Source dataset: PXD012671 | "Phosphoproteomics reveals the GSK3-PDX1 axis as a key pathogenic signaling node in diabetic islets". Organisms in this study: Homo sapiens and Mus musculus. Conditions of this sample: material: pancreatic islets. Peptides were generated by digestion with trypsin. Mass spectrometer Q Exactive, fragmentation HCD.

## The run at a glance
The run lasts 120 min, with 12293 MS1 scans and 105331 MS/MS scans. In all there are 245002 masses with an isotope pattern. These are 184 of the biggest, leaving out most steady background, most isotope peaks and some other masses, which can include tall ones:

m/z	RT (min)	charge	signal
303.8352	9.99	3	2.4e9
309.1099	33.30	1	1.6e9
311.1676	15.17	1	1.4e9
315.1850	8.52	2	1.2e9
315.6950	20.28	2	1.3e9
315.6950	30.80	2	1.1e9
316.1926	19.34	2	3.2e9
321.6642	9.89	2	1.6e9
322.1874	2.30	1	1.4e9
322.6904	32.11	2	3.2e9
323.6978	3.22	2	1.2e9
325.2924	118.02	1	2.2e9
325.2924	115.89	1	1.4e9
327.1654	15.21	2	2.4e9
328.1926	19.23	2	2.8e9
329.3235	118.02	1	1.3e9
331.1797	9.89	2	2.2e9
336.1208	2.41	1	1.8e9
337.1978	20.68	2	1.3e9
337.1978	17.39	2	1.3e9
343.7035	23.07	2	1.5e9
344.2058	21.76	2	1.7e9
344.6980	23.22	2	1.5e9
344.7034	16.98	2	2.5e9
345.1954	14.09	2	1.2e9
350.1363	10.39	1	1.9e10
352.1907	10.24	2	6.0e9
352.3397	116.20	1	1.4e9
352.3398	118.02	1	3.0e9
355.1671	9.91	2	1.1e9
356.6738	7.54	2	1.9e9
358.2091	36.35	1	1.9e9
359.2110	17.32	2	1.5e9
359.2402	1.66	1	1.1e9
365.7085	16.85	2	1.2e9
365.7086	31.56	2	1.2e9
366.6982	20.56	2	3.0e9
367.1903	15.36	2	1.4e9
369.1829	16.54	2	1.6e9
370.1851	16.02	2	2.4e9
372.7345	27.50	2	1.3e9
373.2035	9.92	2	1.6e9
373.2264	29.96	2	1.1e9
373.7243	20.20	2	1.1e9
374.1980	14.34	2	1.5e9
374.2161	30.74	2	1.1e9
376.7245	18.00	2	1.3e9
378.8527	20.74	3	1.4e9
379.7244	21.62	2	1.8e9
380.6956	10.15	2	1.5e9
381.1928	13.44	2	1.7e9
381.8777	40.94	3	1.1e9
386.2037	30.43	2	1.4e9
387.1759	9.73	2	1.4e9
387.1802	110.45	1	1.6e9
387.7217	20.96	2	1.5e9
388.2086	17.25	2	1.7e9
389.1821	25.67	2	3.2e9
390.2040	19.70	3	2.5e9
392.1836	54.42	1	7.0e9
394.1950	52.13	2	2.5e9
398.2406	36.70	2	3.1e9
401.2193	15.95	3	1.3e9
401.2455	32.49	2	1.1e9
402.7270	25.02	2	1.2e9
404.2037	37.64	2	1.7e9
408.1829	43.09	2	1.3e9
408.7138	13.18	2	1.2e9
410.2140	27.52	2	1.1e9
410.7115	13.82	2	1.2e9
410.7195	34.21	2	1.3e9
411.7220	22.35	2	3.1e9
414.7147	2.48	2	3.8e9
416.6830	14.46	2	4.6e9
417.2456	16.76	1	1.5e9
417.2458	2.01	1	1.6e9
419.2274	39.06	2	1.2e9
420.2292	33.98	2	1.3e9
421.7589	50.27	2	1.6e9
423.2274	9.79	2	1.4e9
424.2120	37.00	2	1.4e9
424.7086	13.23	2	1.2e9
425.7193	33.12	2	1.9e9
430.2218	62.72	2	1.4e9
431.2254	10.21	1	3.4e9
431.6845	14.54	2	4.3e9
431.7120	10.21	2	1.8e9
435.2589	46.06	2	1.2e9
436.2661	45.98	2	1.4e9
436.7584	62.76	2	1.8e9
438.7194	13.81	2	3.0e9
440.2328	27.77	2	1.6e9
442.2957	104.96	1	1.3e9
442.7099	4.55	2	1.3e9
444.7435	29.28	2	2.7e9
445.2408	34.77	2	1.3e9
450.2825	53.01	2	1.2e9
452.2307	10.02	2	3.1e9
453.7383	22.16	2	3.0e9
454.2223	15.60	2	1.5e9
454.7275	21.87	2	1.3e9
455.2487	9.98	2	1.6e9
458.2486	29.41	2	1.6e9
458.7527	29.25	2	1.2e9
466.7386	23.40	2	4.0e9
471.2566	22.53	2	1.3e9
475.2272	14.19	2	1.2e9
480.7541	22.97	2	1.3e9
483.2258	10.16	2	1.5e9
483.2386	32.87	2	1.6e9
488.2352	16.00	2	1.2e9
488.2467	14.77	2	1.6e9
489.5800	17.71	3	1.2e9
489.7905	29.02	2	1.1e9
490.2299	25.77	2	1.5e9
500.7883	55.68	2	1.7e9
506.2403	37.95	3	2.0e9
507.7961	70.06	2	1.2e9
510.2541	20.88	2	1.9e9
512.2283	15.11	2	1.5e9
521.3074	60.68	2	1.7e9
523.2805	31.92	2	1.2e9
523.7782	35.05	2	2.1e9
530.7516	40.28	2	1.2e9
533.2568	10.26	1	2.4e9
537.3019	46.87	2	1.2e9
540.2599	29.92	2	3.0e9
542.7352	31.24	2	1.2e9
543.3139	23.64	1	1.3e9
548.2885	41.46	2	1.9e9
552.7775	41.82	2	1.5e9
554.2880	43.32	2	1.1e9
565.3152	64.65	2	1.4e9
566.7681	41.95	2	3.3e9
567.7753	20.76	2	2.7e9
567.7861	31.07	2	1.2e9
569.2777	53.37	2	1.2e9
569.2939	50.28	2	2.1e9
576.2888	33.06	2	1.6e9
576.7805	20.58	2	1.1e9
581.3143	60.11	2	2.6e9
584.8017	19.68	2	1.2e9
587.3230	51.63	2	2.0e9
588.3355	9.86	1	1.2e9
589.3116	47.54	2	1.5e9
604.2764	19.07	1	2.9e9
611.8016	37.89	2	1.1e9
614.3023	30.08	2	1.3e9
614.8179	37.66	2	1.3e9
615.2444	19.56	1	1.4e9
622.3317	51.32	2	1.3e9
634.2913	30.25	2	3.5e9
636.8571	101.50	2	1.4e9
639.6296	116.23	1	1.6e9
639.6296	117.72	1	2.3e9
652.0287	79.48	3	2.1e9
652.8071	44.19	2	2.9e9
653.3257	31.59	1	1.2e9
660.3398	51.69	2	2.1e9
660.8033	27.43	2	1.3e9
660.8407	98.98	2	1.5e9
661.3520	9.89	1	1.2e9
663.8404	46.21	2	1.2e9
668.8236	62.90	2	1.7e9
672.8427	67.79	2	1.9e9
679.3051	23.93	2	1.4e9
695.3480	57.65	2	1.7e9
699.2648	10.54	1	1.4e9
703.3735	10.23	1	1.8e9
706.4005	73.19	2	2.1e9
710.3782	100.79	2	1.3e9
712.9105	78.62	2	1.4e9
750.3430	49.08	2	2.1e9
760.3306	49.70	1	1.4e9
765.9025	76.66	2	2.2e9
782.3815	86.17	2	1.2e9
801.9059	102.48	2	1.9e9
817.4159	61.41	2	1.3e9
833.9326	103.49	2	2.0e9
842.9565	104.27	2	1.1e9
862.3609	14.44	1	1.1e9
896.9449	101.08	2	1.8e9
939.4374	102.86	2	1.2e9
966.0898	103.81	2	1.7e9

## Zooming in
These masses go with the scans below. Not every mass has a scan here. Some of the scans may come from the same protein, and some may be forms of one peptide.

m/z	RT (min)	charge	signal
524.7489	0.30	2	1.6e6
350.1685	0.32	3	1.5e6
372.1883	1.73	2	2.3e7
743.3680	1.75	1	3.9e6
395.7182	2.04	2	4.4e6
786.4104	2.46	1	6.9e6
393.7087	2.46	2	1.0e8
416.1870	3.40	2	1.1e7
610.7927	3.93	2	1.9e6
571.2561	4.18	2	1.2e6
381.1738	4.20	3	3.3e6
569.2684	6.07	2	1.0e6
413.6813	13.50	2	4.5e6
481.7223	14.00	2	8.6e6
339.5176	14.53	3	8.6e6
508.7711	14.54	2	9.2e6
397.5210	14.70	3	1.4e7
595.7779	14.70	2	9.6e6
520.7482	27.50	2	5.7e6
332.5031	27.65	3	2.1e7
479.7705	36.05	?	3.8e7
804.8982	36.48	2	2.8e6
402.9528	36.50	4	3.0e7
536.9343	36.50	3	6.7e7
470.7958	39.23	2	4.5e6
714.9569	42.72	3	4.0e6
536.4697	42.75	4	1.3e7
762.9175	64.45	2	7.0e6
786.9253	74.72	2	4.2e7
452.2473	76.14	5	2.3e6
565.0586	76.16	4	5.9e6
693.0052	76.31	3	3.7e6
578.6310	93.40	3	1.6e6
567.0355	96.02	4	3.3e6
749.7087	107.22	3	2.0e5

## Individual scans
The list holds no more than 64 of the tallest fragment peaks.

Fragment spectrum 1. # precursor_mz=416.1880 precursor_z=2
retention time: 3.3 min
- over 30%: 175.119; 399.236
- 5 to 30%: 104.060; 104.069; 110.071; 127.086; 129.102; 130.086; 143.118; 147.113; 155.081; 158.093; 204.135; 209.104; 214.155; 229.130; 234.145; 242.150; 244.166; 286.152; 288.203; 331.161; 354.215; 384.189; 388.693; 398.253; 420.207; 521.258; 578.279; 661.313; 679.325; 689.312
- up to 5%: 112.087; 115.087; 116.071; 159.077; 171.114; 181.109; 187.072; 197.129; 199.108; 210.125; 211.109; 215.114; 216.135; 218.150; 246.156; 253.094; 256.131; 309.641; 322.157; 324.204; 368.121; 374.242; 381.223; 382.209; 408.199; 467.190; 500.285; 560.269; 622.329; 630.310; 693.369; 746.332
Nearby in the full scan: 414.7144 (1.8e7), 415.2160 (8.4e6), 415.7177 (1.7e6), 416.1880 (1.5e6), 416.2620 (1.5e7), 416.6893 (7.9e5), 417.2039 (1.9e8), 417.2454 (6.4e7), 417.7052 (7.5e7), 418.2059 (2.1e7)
Peptide matches: {"HDDVM(+15.99)AK": "90%"}
Labelled peaks:
mz,ion
110.071,immonium H
129.102,y_1-H2O+
130.086,y_1-NH3+
147.113,y_1+
218.150,y_2+
253.094,b_2+
368.121,b_3+
384.189,prec-CH4SO++
467.190,b_4+
630.310,y_6-CH4SO+

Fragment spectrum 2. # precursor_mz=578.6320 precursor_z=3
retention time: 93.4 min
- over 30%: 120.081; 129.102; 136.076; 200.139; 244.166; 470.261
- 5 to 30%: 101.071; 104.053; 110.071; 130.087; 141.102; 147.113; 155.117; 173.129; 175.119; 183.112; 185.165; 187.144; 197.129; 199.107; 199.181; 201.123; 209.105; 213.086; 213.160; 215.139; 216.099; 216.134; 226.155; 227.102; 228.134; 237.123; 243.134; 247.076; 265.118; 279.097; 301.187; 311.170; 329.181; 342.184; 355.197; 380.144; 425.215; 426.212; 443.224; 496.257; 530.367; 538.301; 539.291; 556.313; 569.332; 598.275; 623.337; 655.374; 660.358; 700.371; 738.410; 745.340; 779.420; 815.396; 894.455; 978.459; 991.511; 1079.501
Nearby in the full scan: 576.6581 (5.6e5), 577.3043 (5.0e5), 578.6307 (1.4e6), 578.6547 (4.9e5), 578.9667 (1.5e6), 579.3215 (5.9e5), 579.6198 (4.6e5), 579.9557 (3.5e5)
Peptide matches: {"(+57.02)-GINTLVTYDMVPEPK": "70%"}
Labelled peaks:
mz,ion
104.053,immonium M
129.102,y_1-H2O+
130.087,y_1-NH3+
136.076,immonium Y
147.113,y_1+
173.129,int VT-CO
183.112,int VT-H2O
185.165,int LV-CO
187.144,int TL-CO
197.129,int VP
199.107,int PE-CO
200.139,a_2+
201.123,int VT
213.160,int LV
215.139,int TL
216.099,int NT
226.155,y_2-H2O+
227.102,int PE
228.134,b_2+
237.123,int TY-CO
244.166,y_2+
247.076,int DM
265.118,int TY
279.097,int YD
311.170,int INT-H2O
329.181,int INT
355.197,y_3-H2O+
380.144,int TYD
425.215,b_4-H2O+
443.224,b_4+
470.261,y_4+
538.301,b_5-H2O+
556.313,b_5+
569.332,y_5+
655.374,b_6+
700.371,y_6+
738.410,b_7-H2O+
815.396,y_7+
978.459,y_8+
1079.501,y_9+

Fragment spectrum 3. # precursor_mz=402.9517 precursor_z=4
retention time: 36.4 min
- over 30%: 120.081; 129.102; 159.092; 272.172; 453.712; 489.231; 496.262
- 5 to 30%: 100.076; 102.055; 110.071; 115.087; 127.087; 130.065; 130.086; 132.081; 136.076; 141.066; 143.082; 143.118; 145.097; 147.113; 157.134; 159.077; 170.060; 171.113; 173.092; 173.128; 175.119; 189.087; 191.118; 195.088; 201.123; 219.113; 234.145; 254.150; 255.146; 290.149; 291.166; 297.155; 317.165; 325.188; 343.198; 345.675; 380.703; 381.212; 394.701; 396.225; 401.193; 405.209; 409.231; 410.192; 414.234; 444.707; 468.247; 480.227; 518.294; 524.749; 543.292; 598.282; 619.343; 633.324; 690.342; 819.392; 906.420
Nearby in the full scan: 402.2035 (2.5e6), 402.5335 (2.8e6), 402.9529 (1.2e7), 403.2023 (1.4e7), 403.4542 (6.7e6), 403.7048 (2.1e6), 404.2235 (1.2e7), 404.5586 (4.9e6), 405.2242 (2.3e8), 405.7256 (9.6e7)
Peptide matches: {"ATVAAFAASEGHSHPR": "99%"}
Labelled peaks:
mz,ion
102.055,immonium E
110.071,immonium H
115.087,int AA-CO
120.081,immonium F
141.066,int AS-H2O
143.082,int AA
143.118,int VA-CO
145.097,a_2+
159.077,int AS
171.113,int VA
173.092,b_2+
173.128,int TV-CO
175.119,y_1+
191.118,int AF-CO
195.088,int GH
201.123,int TV
219.113,int AF
254.150,b_3-H2O+
255.146,y_2-NH3+
272.172,y_2+
290.149,int AAF
317.165,y_5++
325.188,b_4-H2O+
343.198,b_4+
345.675,y_6++
396.225,b_5-H2O+
401.193,y_7-H2O++
409.231,y_3+
414.234,b_5+
444.707,y_8-H2O++
453.712,y_8++
480.227,y_9-H2O++
489.231,y_9++
496.262,y_4+
524.749,y_10++
543.292,b_6-H2O+
598.282,y_11++
633.324,y_5+
690.342,y_6+
819.392,y_7+
906.420,y_8+

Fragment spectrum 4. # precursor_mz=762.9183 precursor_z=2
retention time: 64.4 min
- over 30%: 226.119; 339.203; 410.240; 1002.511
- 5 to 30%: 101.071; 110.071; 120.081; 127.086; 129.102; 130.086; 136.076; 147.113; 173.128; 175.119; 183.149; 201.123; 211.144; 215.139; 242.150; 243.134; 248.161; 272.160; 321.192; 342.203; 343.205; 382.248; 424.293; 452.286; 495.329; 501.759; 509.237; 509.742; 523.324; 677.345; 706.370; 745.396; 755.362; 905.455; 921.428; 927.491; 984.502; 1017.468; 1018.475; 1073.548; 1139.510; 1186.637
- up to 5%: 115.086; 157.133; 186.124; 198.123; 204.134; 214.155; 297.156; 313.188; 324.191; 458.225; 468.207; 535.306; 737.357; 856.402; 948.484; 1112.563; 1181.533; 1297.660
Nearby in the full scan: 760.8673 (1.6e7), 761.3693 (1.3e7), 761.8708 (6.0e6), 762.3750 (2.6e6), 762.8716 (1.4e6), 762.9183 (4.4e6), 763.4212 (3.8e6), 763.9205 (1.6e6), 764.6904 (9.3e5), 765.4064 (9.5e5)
Peptide matches: {"IPQLAPPASDSTVTK": "99%"}
Labelled peaks:
mz,ion
101.071,immonium Q
129.102,y_1-H2O+
130.086,y_1-NH3+
147.113,y_1+
173.128,int TV-CO
183.149,a_2+
198.123,int PQ-CO
201.123,int TV
211.144,b_2+
214.155,int QL-CO
226.119,int PQ
242.150,int QL
248.161,y_2+
313.188,int QLA
321.192,b_3-H2O+
339.203,b_3+
410.240,int PQLA
424.293,a_4+
452.286,b_4+
468.207,int PPASD
495.329,a_5+
501.759,y_10++
523.324,b_5+
535.306,y_5+
706.370,y_14++
905.455,y_9+
984.502,y_10-H2O+
1002.511,y_10+
1073.548,y_11+
1186.637,y_12+
1297.660,y_13-NH3+

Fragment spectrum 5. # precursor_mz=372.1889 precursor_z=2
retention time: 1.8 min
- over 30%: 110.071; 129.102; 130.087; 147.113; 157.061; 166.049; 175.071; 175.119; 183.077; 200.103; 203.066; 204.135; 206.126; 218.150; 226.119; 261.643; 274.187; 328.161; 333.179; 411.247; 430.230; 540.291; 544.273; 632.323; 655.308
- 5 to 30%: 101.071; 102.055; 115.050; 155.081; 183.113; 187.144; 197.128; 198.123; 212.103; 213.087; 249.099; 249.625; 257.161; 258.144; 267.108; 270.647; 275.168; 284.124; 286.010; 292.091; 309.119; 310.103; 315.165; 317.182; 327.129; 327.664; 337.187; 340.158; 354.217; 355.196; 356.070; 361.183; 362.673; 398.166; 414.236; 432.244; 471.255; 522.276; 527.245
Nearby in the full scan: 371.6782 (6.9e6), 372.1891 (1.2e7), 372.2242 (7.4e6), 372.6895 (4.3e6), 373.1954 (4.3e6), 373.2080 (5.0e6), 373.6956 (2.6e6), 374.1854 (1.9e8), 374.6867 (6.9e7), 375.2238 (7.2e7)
Peptide matches: {"AQNPDAK": "99%"}
Labelled peaks:
mz,ion
101.071,immonium Q
129.102,y_1-H2O+
130.087,y_1-NH3+
147.113,y_1+
183.077,b_2-NH3+
200.103,b_2+
218.150,y_2+
284.124,int PDA
315.165,y_3-H2O+
327.129,int NPD
327.664,y_6-H2O++
333.179,y_3+
398.166,int NPDA
430.230,y_4+
527.245,y_5-NH3+
544.273,y_5+
655.308,y_6-NH3+

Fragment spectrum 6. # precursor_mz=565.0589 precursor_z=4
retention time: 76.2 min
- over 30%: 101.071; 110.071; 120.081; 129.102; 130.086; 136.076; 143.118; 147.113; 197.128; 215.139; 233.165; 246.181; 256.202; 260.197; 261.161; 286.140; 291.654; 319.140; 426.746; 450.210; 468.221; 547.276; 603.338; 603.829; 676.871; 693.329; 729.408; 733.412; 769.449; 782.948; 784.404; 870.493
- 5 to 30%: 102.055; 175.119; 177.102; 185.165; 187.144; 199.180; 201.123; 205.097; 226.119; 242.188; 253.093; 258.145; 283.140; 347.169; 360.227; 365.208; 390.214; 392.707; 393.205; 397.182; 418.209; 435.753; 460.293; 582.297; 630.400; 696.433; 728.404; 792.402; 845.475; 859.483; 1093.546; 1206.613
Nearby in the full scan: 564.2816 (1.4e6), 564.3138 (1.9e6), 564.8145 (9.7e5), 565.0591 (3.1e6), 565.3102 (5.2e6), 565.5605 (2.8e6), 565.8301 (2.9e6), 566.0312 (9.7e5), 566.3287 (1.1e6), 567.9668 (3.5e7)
Peptide matches: {"ASHTAPQVLFSHREPPLELK": "99%"}
Labelled peaks:
mz,ion
101.071,immonium Q
102.055,immonium E
110.071,immonium H
120.081,immonium F
129.102,y_1-H2O+
130.086,y_1-NH3+
147.113,y_1+
226.119,int PQ
233.165,int LF-CO
242.188,y_2-H2O+
260.197,y_2+
261.161,int LF
283.140,b_6++
347.169,b_7++
360.227,int VLF
397.182,b_4+
450.210,b_5-H2O+
468.221,b_5+
603.338,y_10++
676.871,y_11++
693.329,b_7+
696.433,y_6+
733.412,y_12++
782.948,y_13++
792.402,b_8+

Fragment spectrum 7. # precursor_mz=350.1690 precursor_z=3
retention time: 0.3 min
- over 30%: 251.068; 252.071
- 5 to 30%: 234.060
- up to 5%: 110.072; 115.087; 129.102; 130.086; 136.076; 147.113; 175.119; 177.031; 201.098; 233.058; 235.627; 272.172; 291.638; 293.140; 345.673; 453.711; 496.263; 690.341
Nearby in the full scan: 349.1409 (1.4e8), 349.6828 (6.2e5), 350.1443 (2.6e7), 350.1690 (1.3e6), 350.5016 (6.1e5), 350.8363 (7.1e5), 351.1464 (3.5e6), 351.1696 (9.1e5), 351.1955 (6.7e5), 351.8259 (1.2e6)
Compared with scan 3, the neutral mass is about 560.29 Da lighter. The peaks in common include scan 3's y_1+, y_2+, y_4+, y_6+, y_6++ and y_8++.
Peptide matches: {"AASEGHSHPR": "90%"}
Labelled peaks:
mz,ion
110.072,immonium H
115.087,a_2+
175.119,y_1+
272.172,y_2+
345.673,y_6++
453.711,y_8++
496.263,y_4+
690.341,y_6+

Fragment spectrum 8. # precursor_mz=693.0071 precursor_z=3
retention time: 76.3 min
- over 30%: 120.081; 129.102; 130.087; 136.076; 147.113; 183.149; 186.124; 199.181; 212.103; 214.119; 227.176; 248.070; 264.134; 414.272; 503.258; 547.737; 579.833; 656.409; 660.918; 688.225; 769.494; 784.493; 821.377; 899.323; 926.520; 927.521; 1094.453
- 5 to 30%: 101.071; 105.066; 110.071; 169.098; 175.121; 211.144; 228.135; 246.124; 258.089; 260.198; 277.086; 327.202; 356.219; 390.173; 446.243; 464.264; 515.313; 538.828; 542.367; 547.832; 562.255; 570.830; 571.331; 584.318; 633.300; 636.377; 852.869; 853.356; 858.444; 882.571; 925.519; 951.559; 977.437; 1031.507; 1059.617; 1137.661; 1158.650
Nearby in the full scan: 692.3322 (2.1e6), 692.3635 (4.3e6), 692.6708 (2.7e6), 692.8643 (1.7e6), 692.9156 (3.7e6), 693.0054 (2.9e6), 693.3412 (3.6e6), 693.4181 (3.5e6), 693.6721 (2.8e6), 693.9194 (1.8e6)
Peptide matches: {"M(+15.99)DAEQD(-18.01)PNVQVDHLNLLK": "20%", "M(+15.99)D(-18.01)AEQDPNVQVDHLNLLK": "15%"}
Labelled peaks, assuming the first:
mz,ion
101.071,immonium Q
110.071,immonium H
129.102,y_1-H2O+
130.087,y_1-NH3+
147.113,y_1+
260.198,y_2+
688.225,b_6+
852.869,b_15++
899.323,b_8+
951.559,y_8+

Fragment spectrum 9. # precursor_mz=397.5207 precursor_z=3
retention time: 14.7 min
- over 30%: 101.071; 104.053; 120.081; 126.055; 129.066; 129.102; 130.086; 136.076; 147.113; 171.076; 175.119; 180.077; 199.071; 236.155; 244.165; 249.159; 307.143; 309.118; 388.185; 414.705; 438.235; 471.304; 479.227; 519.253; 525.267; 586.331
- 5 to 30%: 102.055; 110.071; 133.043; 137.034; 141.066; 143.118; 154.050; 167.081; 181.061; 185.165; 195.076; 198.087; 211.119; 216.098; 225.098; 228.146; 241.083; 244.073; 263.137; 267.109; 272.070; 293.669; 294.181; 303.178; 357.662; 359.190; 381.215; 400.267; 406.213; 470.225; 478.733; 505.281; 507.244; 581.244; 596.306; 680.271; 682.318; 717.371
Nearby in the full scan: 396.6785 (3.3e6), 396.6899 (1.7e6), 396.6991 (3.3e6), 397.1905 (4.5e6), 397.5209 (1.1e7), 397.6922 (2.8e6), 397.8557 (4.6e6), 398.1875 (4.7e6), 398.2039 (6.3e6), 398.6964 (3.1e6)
Peptide matches: {"ESQEMDARPK": "99%"}
Labelled peaks:
mz,ion
101.071,immonium Q
102.055,a_1+
104.053,immonium M
129.102,y_1-H2O+
130.086,y_1-NH3+
147.113,y_1+
199.071,b_2-H2O+
236.155,y_4++
244.165,y_2+
293.669,y_5++
359.190,y_6++
400.267,y_3+
414.705,y_7-H2O++
471.304,y_4+
478.733,y_8-H2O++
479.227,y_8-NH3++
586.331,y_5+
717.371,y_6+

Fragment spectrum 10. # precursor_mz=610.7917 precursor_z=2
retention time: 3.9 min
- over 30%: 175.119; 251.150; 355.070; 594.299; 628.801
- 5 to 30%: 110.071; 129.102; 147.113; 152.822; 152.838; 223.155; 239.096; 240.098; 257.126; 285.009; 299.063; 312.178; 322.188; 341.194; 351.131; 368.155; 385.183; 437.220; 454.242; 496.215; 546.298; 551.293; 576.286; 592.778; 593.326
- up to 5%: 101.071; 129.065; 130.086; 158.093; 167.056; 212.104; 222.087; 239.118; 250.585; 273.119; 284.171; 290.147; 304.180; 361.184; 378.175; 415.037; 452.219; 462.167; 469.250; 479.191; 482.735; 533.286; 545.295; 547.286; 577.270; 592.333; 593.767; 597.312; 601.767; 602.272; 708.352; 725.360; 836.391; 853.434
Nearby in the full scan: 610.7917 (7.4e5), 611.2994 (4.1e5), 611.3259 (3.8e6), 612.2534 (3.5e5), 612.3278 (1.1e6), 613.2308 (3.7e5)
Peptide matches: {"(-17.03)-QQQQQQQGHK": "99%"}
Labelled peaks:
mz,ion
101.071,immonium Q
110.071,immonium H
129.102,y_1-H2O+
130.086,y_1-NH3+
147.113,y_1+
212.104,a_2+
222.087,b_2-H2O+
240.098,b_2+
284.171,y_2+
341.194,y_3+
351.131,b_3-NH3+
368.155,b_3+
452.219,y_4-NH3+
469.250,y_4+
479.191,b_4-NH3+
482.735,y_8-NH3++
496.215,b_4+
597.312,y_5+
602.272,prec-NH3++
708.352,y_6-NH3+
725.360,y_6+
836.391,y_7-NH3+
853.434,y_7+

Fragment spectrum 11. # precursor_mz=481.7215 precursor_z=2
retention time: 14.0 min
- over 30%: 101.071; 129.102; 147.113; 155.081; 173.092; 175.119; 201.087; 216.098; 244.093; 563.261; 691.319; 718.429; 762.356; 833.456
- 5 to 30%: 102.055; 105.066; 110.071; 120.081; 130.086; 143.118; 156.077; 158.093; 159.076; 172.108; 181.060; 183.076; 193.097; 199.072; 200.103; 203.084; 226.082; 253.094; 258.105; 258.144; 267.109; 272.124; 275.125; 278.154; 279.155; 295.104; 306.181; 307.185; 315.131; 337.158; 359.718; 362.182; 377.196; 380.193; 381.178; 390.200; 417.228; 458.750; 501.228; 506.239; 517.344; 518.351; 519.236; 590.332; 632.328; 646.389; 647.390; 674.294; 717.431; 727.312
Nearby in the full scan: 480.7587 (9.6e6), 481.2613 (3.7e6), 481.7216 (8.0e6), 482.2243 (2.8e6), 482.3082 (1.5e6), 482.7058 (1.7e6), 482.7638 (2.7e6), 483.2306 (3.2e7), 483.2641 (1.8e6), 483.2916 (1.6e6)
Peptide matches: {"AEAQGEAMR": "99%"}
Labelled peaks:
mz,ion
101.071,immonium Q
102.055,immonium E
158.093,y_1-NH3+
173.092,a_2+
175.119,y_1+
183.076,b_2-H2O+
201.087,b_2+
272.124,b_3+
315.131,int QGE
337.158,y_6-H2O++
377.196,y_3+
506.239,y_4+
563.261,y_5+
674.294,y_6-NH3+
691.319,y_6+
762.356,y_7+

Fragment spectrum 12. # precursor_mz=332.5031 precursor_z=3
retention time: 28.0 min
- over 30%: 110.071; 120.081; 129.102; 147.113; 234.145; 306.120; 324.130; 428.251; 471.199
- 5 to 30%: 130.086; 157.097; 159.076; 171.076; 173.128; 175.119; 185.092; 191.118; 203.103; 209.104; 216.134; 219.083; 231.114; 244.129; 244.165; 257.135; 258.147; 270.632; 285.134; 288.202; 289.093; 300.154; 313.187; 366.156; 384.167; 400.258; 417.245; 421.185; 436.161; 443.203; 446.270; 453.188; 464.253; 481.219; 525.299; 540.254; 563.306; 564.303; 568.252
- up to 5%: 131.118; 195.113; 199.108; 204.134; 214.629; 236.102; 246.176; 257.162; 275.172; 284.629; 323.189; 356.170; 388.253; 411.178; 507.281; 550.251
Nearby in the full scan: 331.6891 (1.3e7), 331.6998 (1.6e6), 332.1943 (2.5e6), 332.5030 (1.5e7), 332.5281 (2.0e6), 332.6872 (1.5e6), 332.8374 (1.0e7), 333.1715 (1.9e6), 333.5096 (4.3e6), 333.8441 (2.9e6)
Peptide matches: {"DAHFPPPSK": "99%"}
Labelled peaks:
mz,ion
110.071,immonium H
120.081,immonium F
129.102,y_1-H2O+
130.086,y_1-NH3+
147.113,y_1+
157.097,y_3-H2O++
159.076,a_2+
185.092,int PS
195.113,int PP
209.104,int AH
214.629,y_4++
216.134,y_2-H2O+
234.145,y_2+
236.102,b_4++
284.629,b_5++
285.134,int HF
306.120,b_3-H2O+
313.187,y_3-H2O+
324.130,b_3+
356.170,int AHF
428.251,y_4+
443.203,a_4+
453.188,b_4-H2O+
471.199,b_4+
525.299,y_5+
540.254,a_5+
568.252,b_5+

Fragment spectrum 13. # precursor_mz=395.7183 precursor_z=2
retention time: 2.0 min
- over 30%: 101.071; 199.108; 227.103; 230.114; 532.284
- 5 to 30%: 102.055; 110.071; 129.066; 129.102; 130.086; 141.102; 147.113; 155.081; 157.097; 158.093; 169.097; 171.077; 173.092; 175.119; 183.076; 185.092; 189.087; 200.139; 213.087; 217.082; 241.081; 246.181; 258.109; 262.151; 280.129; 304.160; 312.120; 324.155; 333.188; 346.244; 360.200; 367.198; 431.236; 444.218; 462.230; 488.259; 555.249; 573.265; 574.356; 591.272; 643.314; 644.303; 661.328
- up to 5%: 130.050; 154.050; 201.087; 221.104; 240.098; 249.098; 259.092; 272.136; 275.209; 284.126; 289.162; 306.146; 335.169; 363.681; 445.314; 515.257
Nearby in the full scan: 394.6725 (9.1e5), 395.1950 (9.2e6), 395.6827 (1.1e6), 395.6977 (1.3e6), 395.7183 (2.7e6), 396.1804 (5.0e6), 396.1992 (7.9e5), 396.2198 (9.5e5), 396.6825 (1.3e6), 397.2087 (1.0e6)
Peptide matches: {"SEEVAKK": "90%"}
Labelled peaks:
mz,ion
102.055,immonium E
129.102,y_1-H2O+
130.086,y_1-NH3+
147.113,y_1+
189.087,a_2+
217.082,b_2+
275.209,y_2+
346.244,y_3+
445.314,y_4+
574.356,y_5+

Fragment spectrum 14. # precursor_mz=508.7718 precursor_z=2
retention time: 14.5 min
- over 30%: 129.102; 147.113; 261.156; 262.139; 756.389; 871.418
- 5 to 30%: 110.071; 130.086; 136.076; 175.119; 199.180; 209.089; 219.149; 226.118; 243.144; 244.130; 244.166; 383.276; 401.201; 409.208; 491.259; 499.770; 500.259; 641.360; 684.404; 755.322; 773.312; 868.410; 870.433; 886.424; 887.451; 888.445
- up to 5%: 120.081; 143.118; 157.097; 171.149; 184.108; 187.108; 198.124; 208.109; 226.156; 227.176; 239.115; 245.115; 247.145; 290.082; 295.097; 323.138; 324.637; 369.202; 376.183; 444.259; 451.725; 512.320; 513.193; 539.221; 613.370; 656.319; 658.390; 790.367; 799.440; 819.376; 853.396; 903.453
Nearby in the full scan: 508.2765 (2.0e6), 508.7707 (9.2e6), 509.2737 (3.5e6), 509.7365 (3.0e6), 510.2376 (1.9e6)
Peptide matches: {"LLREEDNK": "99%"}
Labelled peaks:
mz,ion
129.102,y_1-H2O+
130.086,y_1-NH3+
147.113,y_1+
199.180,a_2+
227.176,b_2+
243.144,y_2-H2O+
244.130,y_2-NH3+
261.156,y_2+
376.183,y_3+
383.276,b_3+
499.770,prec-H2O++
500.259,prec-NH3++
512.320,b_4+
613.370,a_5+
641.360,b_5+
756.389,b_6+
790.367,y_6+
853.396,b_7-NH3+
870.433,b_7+
886.424,y_7-NH3+
903.453,y_7+

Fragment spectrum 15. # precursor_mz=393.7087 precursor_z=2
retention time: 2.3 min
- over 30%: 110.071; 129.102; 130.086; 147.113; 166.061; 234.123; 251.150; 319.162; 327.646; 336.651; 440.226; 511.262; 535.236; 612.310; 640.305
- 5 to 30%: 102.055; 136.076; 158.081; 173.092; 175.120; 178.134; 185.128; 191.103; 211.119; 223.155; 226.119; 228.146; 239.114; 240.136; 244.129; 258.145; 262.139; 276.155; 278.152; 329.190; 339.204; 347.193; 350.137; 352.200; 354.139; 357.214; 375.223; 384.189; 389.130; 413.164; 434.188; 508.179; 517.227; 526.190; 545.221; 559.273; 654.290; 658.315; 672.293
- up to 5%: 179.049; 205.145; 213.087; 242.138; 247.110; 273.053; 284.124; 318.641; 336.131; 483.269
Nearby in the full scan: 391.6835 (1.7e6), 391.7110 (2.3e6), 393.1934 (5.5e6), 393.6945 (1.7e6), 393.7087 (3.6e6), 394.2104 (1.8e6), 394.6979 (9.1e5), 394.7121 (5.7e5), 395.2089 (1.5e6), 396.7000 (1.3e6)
Peptide matches: {"ARPDAEK": "95%"}
Labelled peaks:
mz,ion
102.055,immonium E
129.102,y_1-H2O+
130.086,y_1-NH3+
147.113,y_1+
211.119,b_2-NH3+
228.146,b_2+
258.145,y_2-H2O+
276.155,y_2+
284.124,int PDA
347.193,y_3+
413.164,int PDAE
440.226,b_4+
483.269,a_5+
511.262,b_5+
559.273,y_5+
612.310,a_6+
640.305,b_6+

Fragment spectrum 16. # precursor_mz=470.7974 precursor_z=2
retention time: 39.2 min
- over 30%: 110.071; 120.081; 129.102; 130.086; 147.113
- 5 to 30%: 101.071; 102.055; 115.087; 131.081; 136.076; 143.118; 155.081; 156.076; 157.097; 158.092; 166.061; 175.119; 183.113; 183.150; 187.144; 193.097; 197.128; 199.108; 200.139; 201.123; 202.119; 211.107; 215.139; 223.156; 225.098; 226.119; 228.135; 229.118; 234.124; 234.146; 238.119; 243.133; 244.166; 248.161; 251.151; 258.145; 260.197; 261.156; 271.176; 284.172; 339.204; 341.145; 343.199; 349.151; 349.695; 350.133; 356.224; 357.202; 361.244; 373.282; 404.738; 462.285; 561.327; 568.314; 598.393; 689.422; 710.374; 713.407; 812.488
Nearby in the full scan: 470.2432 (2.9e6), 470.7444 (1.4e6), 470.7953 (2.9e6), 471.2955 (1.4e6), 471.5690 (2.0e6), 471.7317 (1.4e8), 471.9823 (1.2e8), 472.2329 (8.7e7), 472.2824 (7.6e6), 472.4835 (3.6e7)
Peptide matches: {"KVDPQLLK": "98%"}
Labelled peaks:
mz,ion
101.071,immonium Q
129.102,y_1-H2O+
130.086,y_1-NH3+
147.113,y_1+
260.197,y_2+
339.204,int PQL
341.145,int DPQ
343.199,b_3+
373.282,y_3+
462.285,prec-NH3++
568.314,b_5+
598.393,y_5+
812.488,y_7+

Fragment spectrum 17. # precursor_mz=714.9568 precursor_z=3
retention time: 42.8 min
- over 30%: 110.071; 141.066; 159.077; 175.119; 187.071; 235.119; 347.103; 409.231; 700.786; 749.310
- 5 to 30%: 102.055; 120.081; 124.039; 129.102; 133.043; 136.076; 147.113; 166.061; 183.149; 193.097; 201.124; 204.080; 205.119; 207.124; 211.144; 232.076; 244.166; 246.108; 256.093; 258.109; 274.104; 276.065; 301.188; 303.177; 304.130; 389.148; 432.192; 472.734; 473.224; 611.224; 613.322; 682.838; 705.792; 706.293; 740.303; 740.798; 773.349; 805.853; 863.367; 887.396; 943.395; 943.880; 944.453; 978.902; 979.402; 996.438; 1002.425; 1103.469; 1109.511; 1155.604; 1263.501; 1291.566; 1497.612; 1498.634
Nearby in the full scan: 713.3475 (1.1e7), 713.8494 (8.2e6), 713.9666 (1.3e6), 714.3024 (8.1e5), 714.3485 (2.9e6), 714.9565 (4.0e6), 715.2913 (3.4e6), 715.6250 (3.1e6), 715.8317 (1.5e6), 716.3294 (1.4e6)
Peptide matches: {"GEAC(+57.02)DIPHC(+57.02)TDNC(+57.02)GFPHR": "99%"}
Labelled peaks:
mz,ion
102.055,immonium E
110.071,immonium H
120.081,immonium F
133.043,immonium C(cam)
159.077,a_2+
175.119,y_1+
183.149,int IP-CO
187.071,b_2+
204.080,int AC(+57.02)-CO
205.119,y_3++
207.124,int PH-CO
211.144,int IP
232.076,int AC(+57.02)
235.119,int PH
258.109,b_3+
276.065,int C(+57.02)D
347.103,int AC(+57.02)D
389.148,int C(+57.02)DI
409.231,y_3+
611.224,int PHC(+57.02)TD
613.322,y_5+
700.786,y_11++
740.303,y_12-H2O++
740.798,y_12-NH3++
749.310,y_12++
773.349,y_6+
805.853,y_13++
863.367,y_14++
887.396,y_7+
978.902,y_16++
979.402,y_16++ M+1
1002.425,y_8+
1103.469,y_9+
1263.501,y_10+
1497.612,y_12+

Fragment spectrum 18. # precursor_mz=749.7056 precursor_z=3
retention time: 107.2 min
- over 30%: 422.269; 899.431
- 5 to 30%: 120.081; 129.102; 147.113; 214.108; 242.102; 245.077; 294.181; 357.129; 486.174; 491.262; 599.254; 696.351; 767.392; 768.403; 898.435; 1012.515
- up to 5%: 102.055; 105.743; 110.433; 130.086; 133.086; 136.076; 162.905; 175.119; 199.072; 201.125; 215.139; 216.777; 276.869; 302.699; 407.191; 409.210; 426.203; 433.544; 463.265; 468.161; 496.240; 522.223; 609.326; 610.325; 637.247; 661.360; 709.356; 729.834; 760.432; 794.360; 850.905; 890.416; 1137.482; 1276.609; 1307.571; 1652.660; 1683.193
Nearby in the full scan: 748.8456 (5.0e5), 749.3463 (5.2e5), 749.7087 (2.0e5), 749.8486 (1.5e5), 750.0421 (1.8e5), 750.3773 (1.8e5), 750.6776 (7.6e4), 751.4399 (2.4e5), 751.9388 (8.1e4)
Peptide matches: unknown

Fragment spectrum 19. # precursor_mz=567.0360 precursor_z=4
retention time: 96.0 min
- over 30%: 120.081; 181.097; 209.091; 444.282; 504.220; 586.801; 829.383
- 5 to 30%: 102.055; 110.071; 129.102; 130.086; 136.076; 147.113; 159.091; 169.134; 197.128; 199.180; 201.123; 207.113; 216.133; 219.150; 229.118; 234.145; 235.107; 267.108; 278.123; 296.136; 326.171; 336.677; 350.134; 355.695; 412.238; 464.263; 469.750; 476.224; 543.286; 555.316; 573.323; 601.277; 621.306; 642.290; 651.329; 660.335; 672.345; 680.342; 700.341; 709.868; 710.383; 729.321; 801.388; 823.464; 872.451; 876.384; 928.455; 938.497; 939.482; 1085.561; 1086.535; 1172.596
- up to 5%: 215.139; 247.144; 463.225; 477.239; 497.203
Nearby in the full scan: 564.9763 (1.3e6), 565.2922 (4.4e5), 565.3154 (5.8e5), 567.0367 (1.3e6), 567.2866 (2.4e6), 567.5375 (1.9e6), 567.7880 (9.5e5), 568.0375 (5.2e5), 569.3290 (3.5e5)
Peptide matches: {"EPSAHPVEVFSFDLHEPLSK": "99%"}
Labelled peaks:
mz,ion
102.055,a_1+
110.071,immonium H
120.081,immonium F
129.102,y_1-H2O+
130.086,y_1-NH3+
147.113,y_1+
169.134,int PV-CO
197.128,int PV
201.123,int LS
207.113,int FS-CO
209.091,b_2-H2O+
216.133,y_2-H2O+
219.150,int VF-CO
229.118,int VE
234.145,y_2+
235.107,int FS
247.144,int VF
267.108,int HE
278.123,int SAH-H2O
296.136,int SAH
326.171,int PVE
350.134,int SFD
355.695,y_6++
412.238,y_7++
444.282,y_4+
469.750,y_8++
497.203,int FSFD
504.220,b_5-H2O+
543.286,y_9++
555.316,y_5-H2O+
573.323,y_5+
586.801,y_10++
601.277,b_6-H2O+
651.329,y_17+++
660.335,y_11++
680.342,y_18+++
700.341,b_7-H2O+
709.868,y_12++
710.383,y_6+
823.464,y_7+
829.383,b_8-H2O+
872.451,y_15++
928.455,b_9-H2O+
938.497,y_8+
1085.561,y_9+
1172.596,y_10+

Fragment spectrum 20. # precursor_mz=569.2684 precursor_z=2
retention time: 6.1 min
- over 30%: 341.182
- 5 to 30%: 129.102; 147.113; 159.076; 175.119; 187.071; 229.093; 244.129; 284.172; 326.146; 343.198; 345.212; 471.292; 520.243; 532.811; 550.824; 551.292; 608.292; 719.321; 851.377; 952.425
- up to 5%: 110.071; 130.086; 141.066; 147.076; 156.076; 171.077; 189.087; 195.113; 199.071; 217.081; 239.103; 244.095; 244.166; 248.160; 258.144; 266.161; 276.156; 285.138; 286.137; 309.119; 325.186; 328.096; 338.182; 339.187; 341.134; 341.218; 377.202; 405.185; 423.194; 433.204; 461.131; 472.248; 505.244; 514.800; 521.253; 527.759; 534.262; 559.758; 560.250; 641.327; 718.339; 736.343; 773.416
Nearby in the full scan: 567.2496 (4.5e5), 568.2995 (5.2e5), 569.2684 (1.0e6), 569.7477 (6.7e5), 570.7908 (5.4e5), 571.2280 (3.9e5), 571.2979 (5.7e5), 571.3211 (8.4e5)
Peptide matches: {"ESM(+15.99)DANKPTK selected as M+1": "80%"}
Labelled peaks:
mz,ion
129.102,y_1-H2O+
130.086,y_1-NH3+
147.113,y_1+
189.087,a_2+
199.071,b_2-H2O+
217.081,b_2+
248.160,y_2+
345.212,y_3+
461.131,b_4-H2O+
559.758,prec-H2O++
560.250,prec-NH3++
773.416,y_7+

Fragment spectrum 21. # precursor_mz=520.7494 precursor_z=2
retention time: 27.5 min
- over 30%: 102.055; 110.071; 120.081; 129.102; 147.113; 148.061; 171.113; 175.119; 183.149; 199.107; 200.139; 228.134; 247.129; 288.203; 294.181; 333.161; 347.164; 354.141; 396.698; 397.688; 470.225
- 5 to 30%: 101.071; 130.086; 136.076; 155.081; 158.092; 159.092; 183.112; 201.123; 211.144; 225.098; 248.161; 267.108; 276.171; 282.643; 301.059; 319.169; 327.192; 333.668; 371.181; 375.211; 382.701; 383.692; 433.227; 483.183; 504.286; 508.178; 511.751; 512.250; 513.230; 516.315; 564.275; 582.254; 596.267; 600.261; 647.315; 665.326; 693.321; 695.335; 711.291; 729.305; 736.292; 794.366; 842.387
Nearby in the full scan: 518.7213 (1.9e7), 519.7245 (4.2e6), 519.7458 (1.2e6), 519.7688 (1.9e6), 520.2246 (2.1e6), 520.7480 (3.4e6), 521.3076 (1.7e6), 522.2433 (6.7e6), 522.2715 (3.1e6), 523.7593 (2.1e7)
Peptide matches: not identified

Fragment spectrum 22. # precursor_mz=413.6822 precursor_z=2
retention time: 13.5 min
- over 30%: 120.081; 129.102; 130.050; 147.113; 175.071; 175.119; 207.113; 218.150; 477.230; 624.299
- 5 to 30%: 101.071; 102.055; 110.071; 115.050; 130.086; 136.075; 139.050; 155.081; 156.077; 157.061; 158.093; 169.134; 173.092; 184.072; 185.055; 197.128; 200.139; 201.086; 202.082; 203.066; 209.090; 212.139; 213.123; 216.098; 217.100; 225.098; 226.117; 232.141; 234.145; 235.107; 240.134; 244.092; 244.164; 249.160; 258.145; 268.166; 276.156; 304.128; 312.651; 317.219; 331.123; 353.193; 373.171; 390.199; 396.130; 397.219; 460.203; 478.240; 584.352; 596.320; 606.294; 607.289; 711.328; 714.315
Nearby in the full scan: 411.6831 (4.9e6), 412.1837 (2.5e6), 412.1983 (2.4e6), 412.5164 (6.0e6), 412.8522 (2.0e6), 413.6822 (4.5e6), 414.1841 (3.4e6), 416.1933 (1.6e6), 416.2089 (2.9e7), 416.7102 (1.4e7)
Peptide matches: {"DSFSNEK": "99%"}
Labelled peaks:
mz,ion
102.055,immonium E
120.081,immonium F
129.102,y_1-H2O+
130.086,y_1-NH3+
147.113,y_1+
175.071,a_2+
184.072,int SN-H2O
185.055,b_2-H2O+
202.082,int SN
203.066,b_2+
207.113,int SF-CO
216.098,int NE-CO
235.107,int SF
244.092,int NE
258.145,y_2-H2O+
276.156,y_2+
312.651,y_5++
331.123,int SNE
373.171,y_3-NH3+
390.199,y_3+
460.203,y_4-NH3+
477.230,y_4+
606.294,y_5-H2O+
624.299,y_5+
711.328,y_6+

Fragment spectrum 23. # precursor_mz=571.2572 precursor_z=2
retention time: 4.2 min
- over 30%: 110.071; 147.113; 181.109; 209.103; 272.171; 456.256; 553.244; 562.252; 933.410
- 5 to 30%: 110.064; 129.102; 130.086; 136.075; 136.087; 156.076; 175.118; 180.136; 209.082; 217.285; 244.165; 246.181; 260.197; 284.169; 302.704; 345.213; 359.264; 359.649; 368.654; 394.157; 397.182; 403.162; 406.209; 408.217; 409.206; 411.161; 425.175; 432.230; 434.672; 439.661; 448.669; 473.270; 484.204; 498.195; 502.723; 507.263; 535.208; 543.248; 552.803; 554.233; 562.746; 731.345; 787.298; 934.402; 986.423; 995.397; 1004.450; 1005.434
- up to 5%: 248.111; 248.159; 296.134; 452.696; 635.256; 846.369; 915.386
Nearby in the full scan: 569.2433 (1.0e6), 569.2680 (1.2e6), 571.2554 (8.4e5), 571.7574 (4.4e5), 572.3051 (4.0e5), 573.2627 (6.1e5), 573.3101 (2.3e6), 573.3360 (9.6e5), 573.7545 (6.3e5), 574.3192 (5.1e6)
Peptide matches: {"HASDSHTC(+57.02)VK": "99%"}
Labelled peaks:
mz,ion
110.071,immonium H
129.102,y_1-H2O+
130.086,y_1-NH3+
147.113,y_1+
181.109,a_2+
209.103,b_2+
246.181,y_2+
296.134,b_3+
359.649,b_7-H2O++
368.654,b_7++
406.209,y_3+
411.161,b_4+
439.661,b_8-H2O++
448.669,b_8++
498.195,b_5+
502.723,y_9++
507.263,y_4+
562.252,prec-H2O++
562.746,prec-NH3++
635.256,b_6+
731.345,y_6+
846.369,y_7+
915.386,y_8-H2O+
933.410,y_8+
986.423,y_9-H2O+
995.397,b_9+
1004.450,y_9+

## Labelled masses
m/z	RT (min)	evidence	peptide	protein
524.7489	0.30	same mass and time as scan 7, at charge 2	AASEGHSHPR	LIN7C (or a close relative)
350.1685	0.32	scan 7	AASEGHSHPR	LIN7C (or a close relative)
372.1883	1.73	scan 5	AQNPDAK	TFAM (or a close relative)
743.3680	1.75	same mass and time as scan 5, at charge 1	AQNPDAK	TFAM (or a close relative)
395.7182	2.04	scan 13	SEEVAKK	SMAP1
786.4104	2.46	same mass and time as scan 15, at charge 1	ARPDAEK	ARPC2
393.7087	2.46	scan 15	ARPDAEK	ARPC2
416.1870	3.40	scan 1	HDDVM(+15.99)AK	PSMD1
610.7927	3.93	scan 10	(-17.03)-QQQQQQQGHK	NUCB1
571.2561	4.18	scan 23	HASDSHTC(+57.02)VK	ACSM3
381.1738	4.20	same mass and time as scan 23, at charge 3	HASDSHTC(+57.02)VK	ACSM3
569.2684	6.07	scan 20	ESM(+15.99)DANKPTK selected as M+1 (uncertain)	GAS2, if the peptide is right
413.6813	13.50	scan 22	DSFSNEK	ATRN
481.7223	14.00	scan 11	AEAQGEAMR	FAM98C
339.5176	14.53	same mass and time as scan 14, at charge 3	LLREEDNK	SMAP1
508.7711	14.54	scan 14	LLREEDNK	SMAP1
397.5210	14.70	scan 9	ESQEMDARPK	NECAP1
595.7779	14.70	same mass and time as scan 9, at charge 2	ESQEMDARPK	NECAP1
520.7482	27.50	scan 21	unassigned	-
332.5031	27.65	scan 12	DAHFPPPSK	OCIAD2
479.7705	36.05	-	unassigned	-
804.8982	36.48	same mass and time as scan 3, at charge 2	ATVAAFAASEGHSHPR	LIN7C (or a close relative)
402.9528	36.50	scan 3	ATVAAFAASEGHSHPR	LIN7C (or a close relative)
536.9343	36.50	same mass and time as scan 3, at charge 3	ATVAAFAASEGHSHPR	LIN7C (or a close relative)
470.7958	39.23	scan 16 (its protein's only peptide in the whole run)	KVDPQLLK	SPG11 (rests on one peptide)
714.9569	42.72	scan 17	GEAC(+57.02)DIPHC(+57.02)TDNC(+57.02)GFPHR	ATRN
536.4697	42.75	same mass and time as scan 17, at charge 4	GEAC(+57.02)DIPHC(+57.02)TDNC(+57.02)GFPHR	ATRN
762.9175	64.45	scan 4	IPQLAPPASDSTVTK	PKN2
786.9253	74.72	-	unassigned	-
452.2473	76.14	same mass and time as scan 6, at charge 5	ASHTAPQVLFSHREPPLELK	ARPC2
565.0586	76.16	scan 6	ASHTAPQVLFSHREPPLELK	ARPC2
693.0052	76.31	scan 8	M(+15.99)DAEQD(-18.01)PNVQVDHLNLLK (only a guess)	NUCB1, if the peptide is right
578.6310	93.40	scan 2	(+57.02)-GINTLVTYDMVPEPK (uncertain)	COX5A, if the peptide is right
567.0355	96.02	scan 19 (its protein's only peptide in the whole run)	EPSAHPVEVFSFDLHEPLSK	TMEM175 (rests on one peptide)
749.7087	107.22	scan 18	unassigned	-

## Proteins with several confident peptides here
- Scans 3 and 7: 2 peptides of Protein lin-7 homolog C (LIN7C, Q9NUP9). These scans cover residues 77-92 of its 197 residues. Each could also come from a close relative.
- Scans 6 and 15: 2 peptides of Actin-related protein 2/3 complex subunit 2 (ARPC2, O15144). These scans cover residues 191-210 and 280-286 of its 300 residues.
- Scans 13 and 14: 2 peptides of Stromal membrane-associated protein 1 (SMAP1, Q8IYB5). These scans cover residues 24-31 and 292-298 of its 467 residues.
- Scans 17 and 22: 2 peptides of Attractin (ATRN, O75882). These scans cover residues 279-296 and 1236-1242 of its 1429 residues.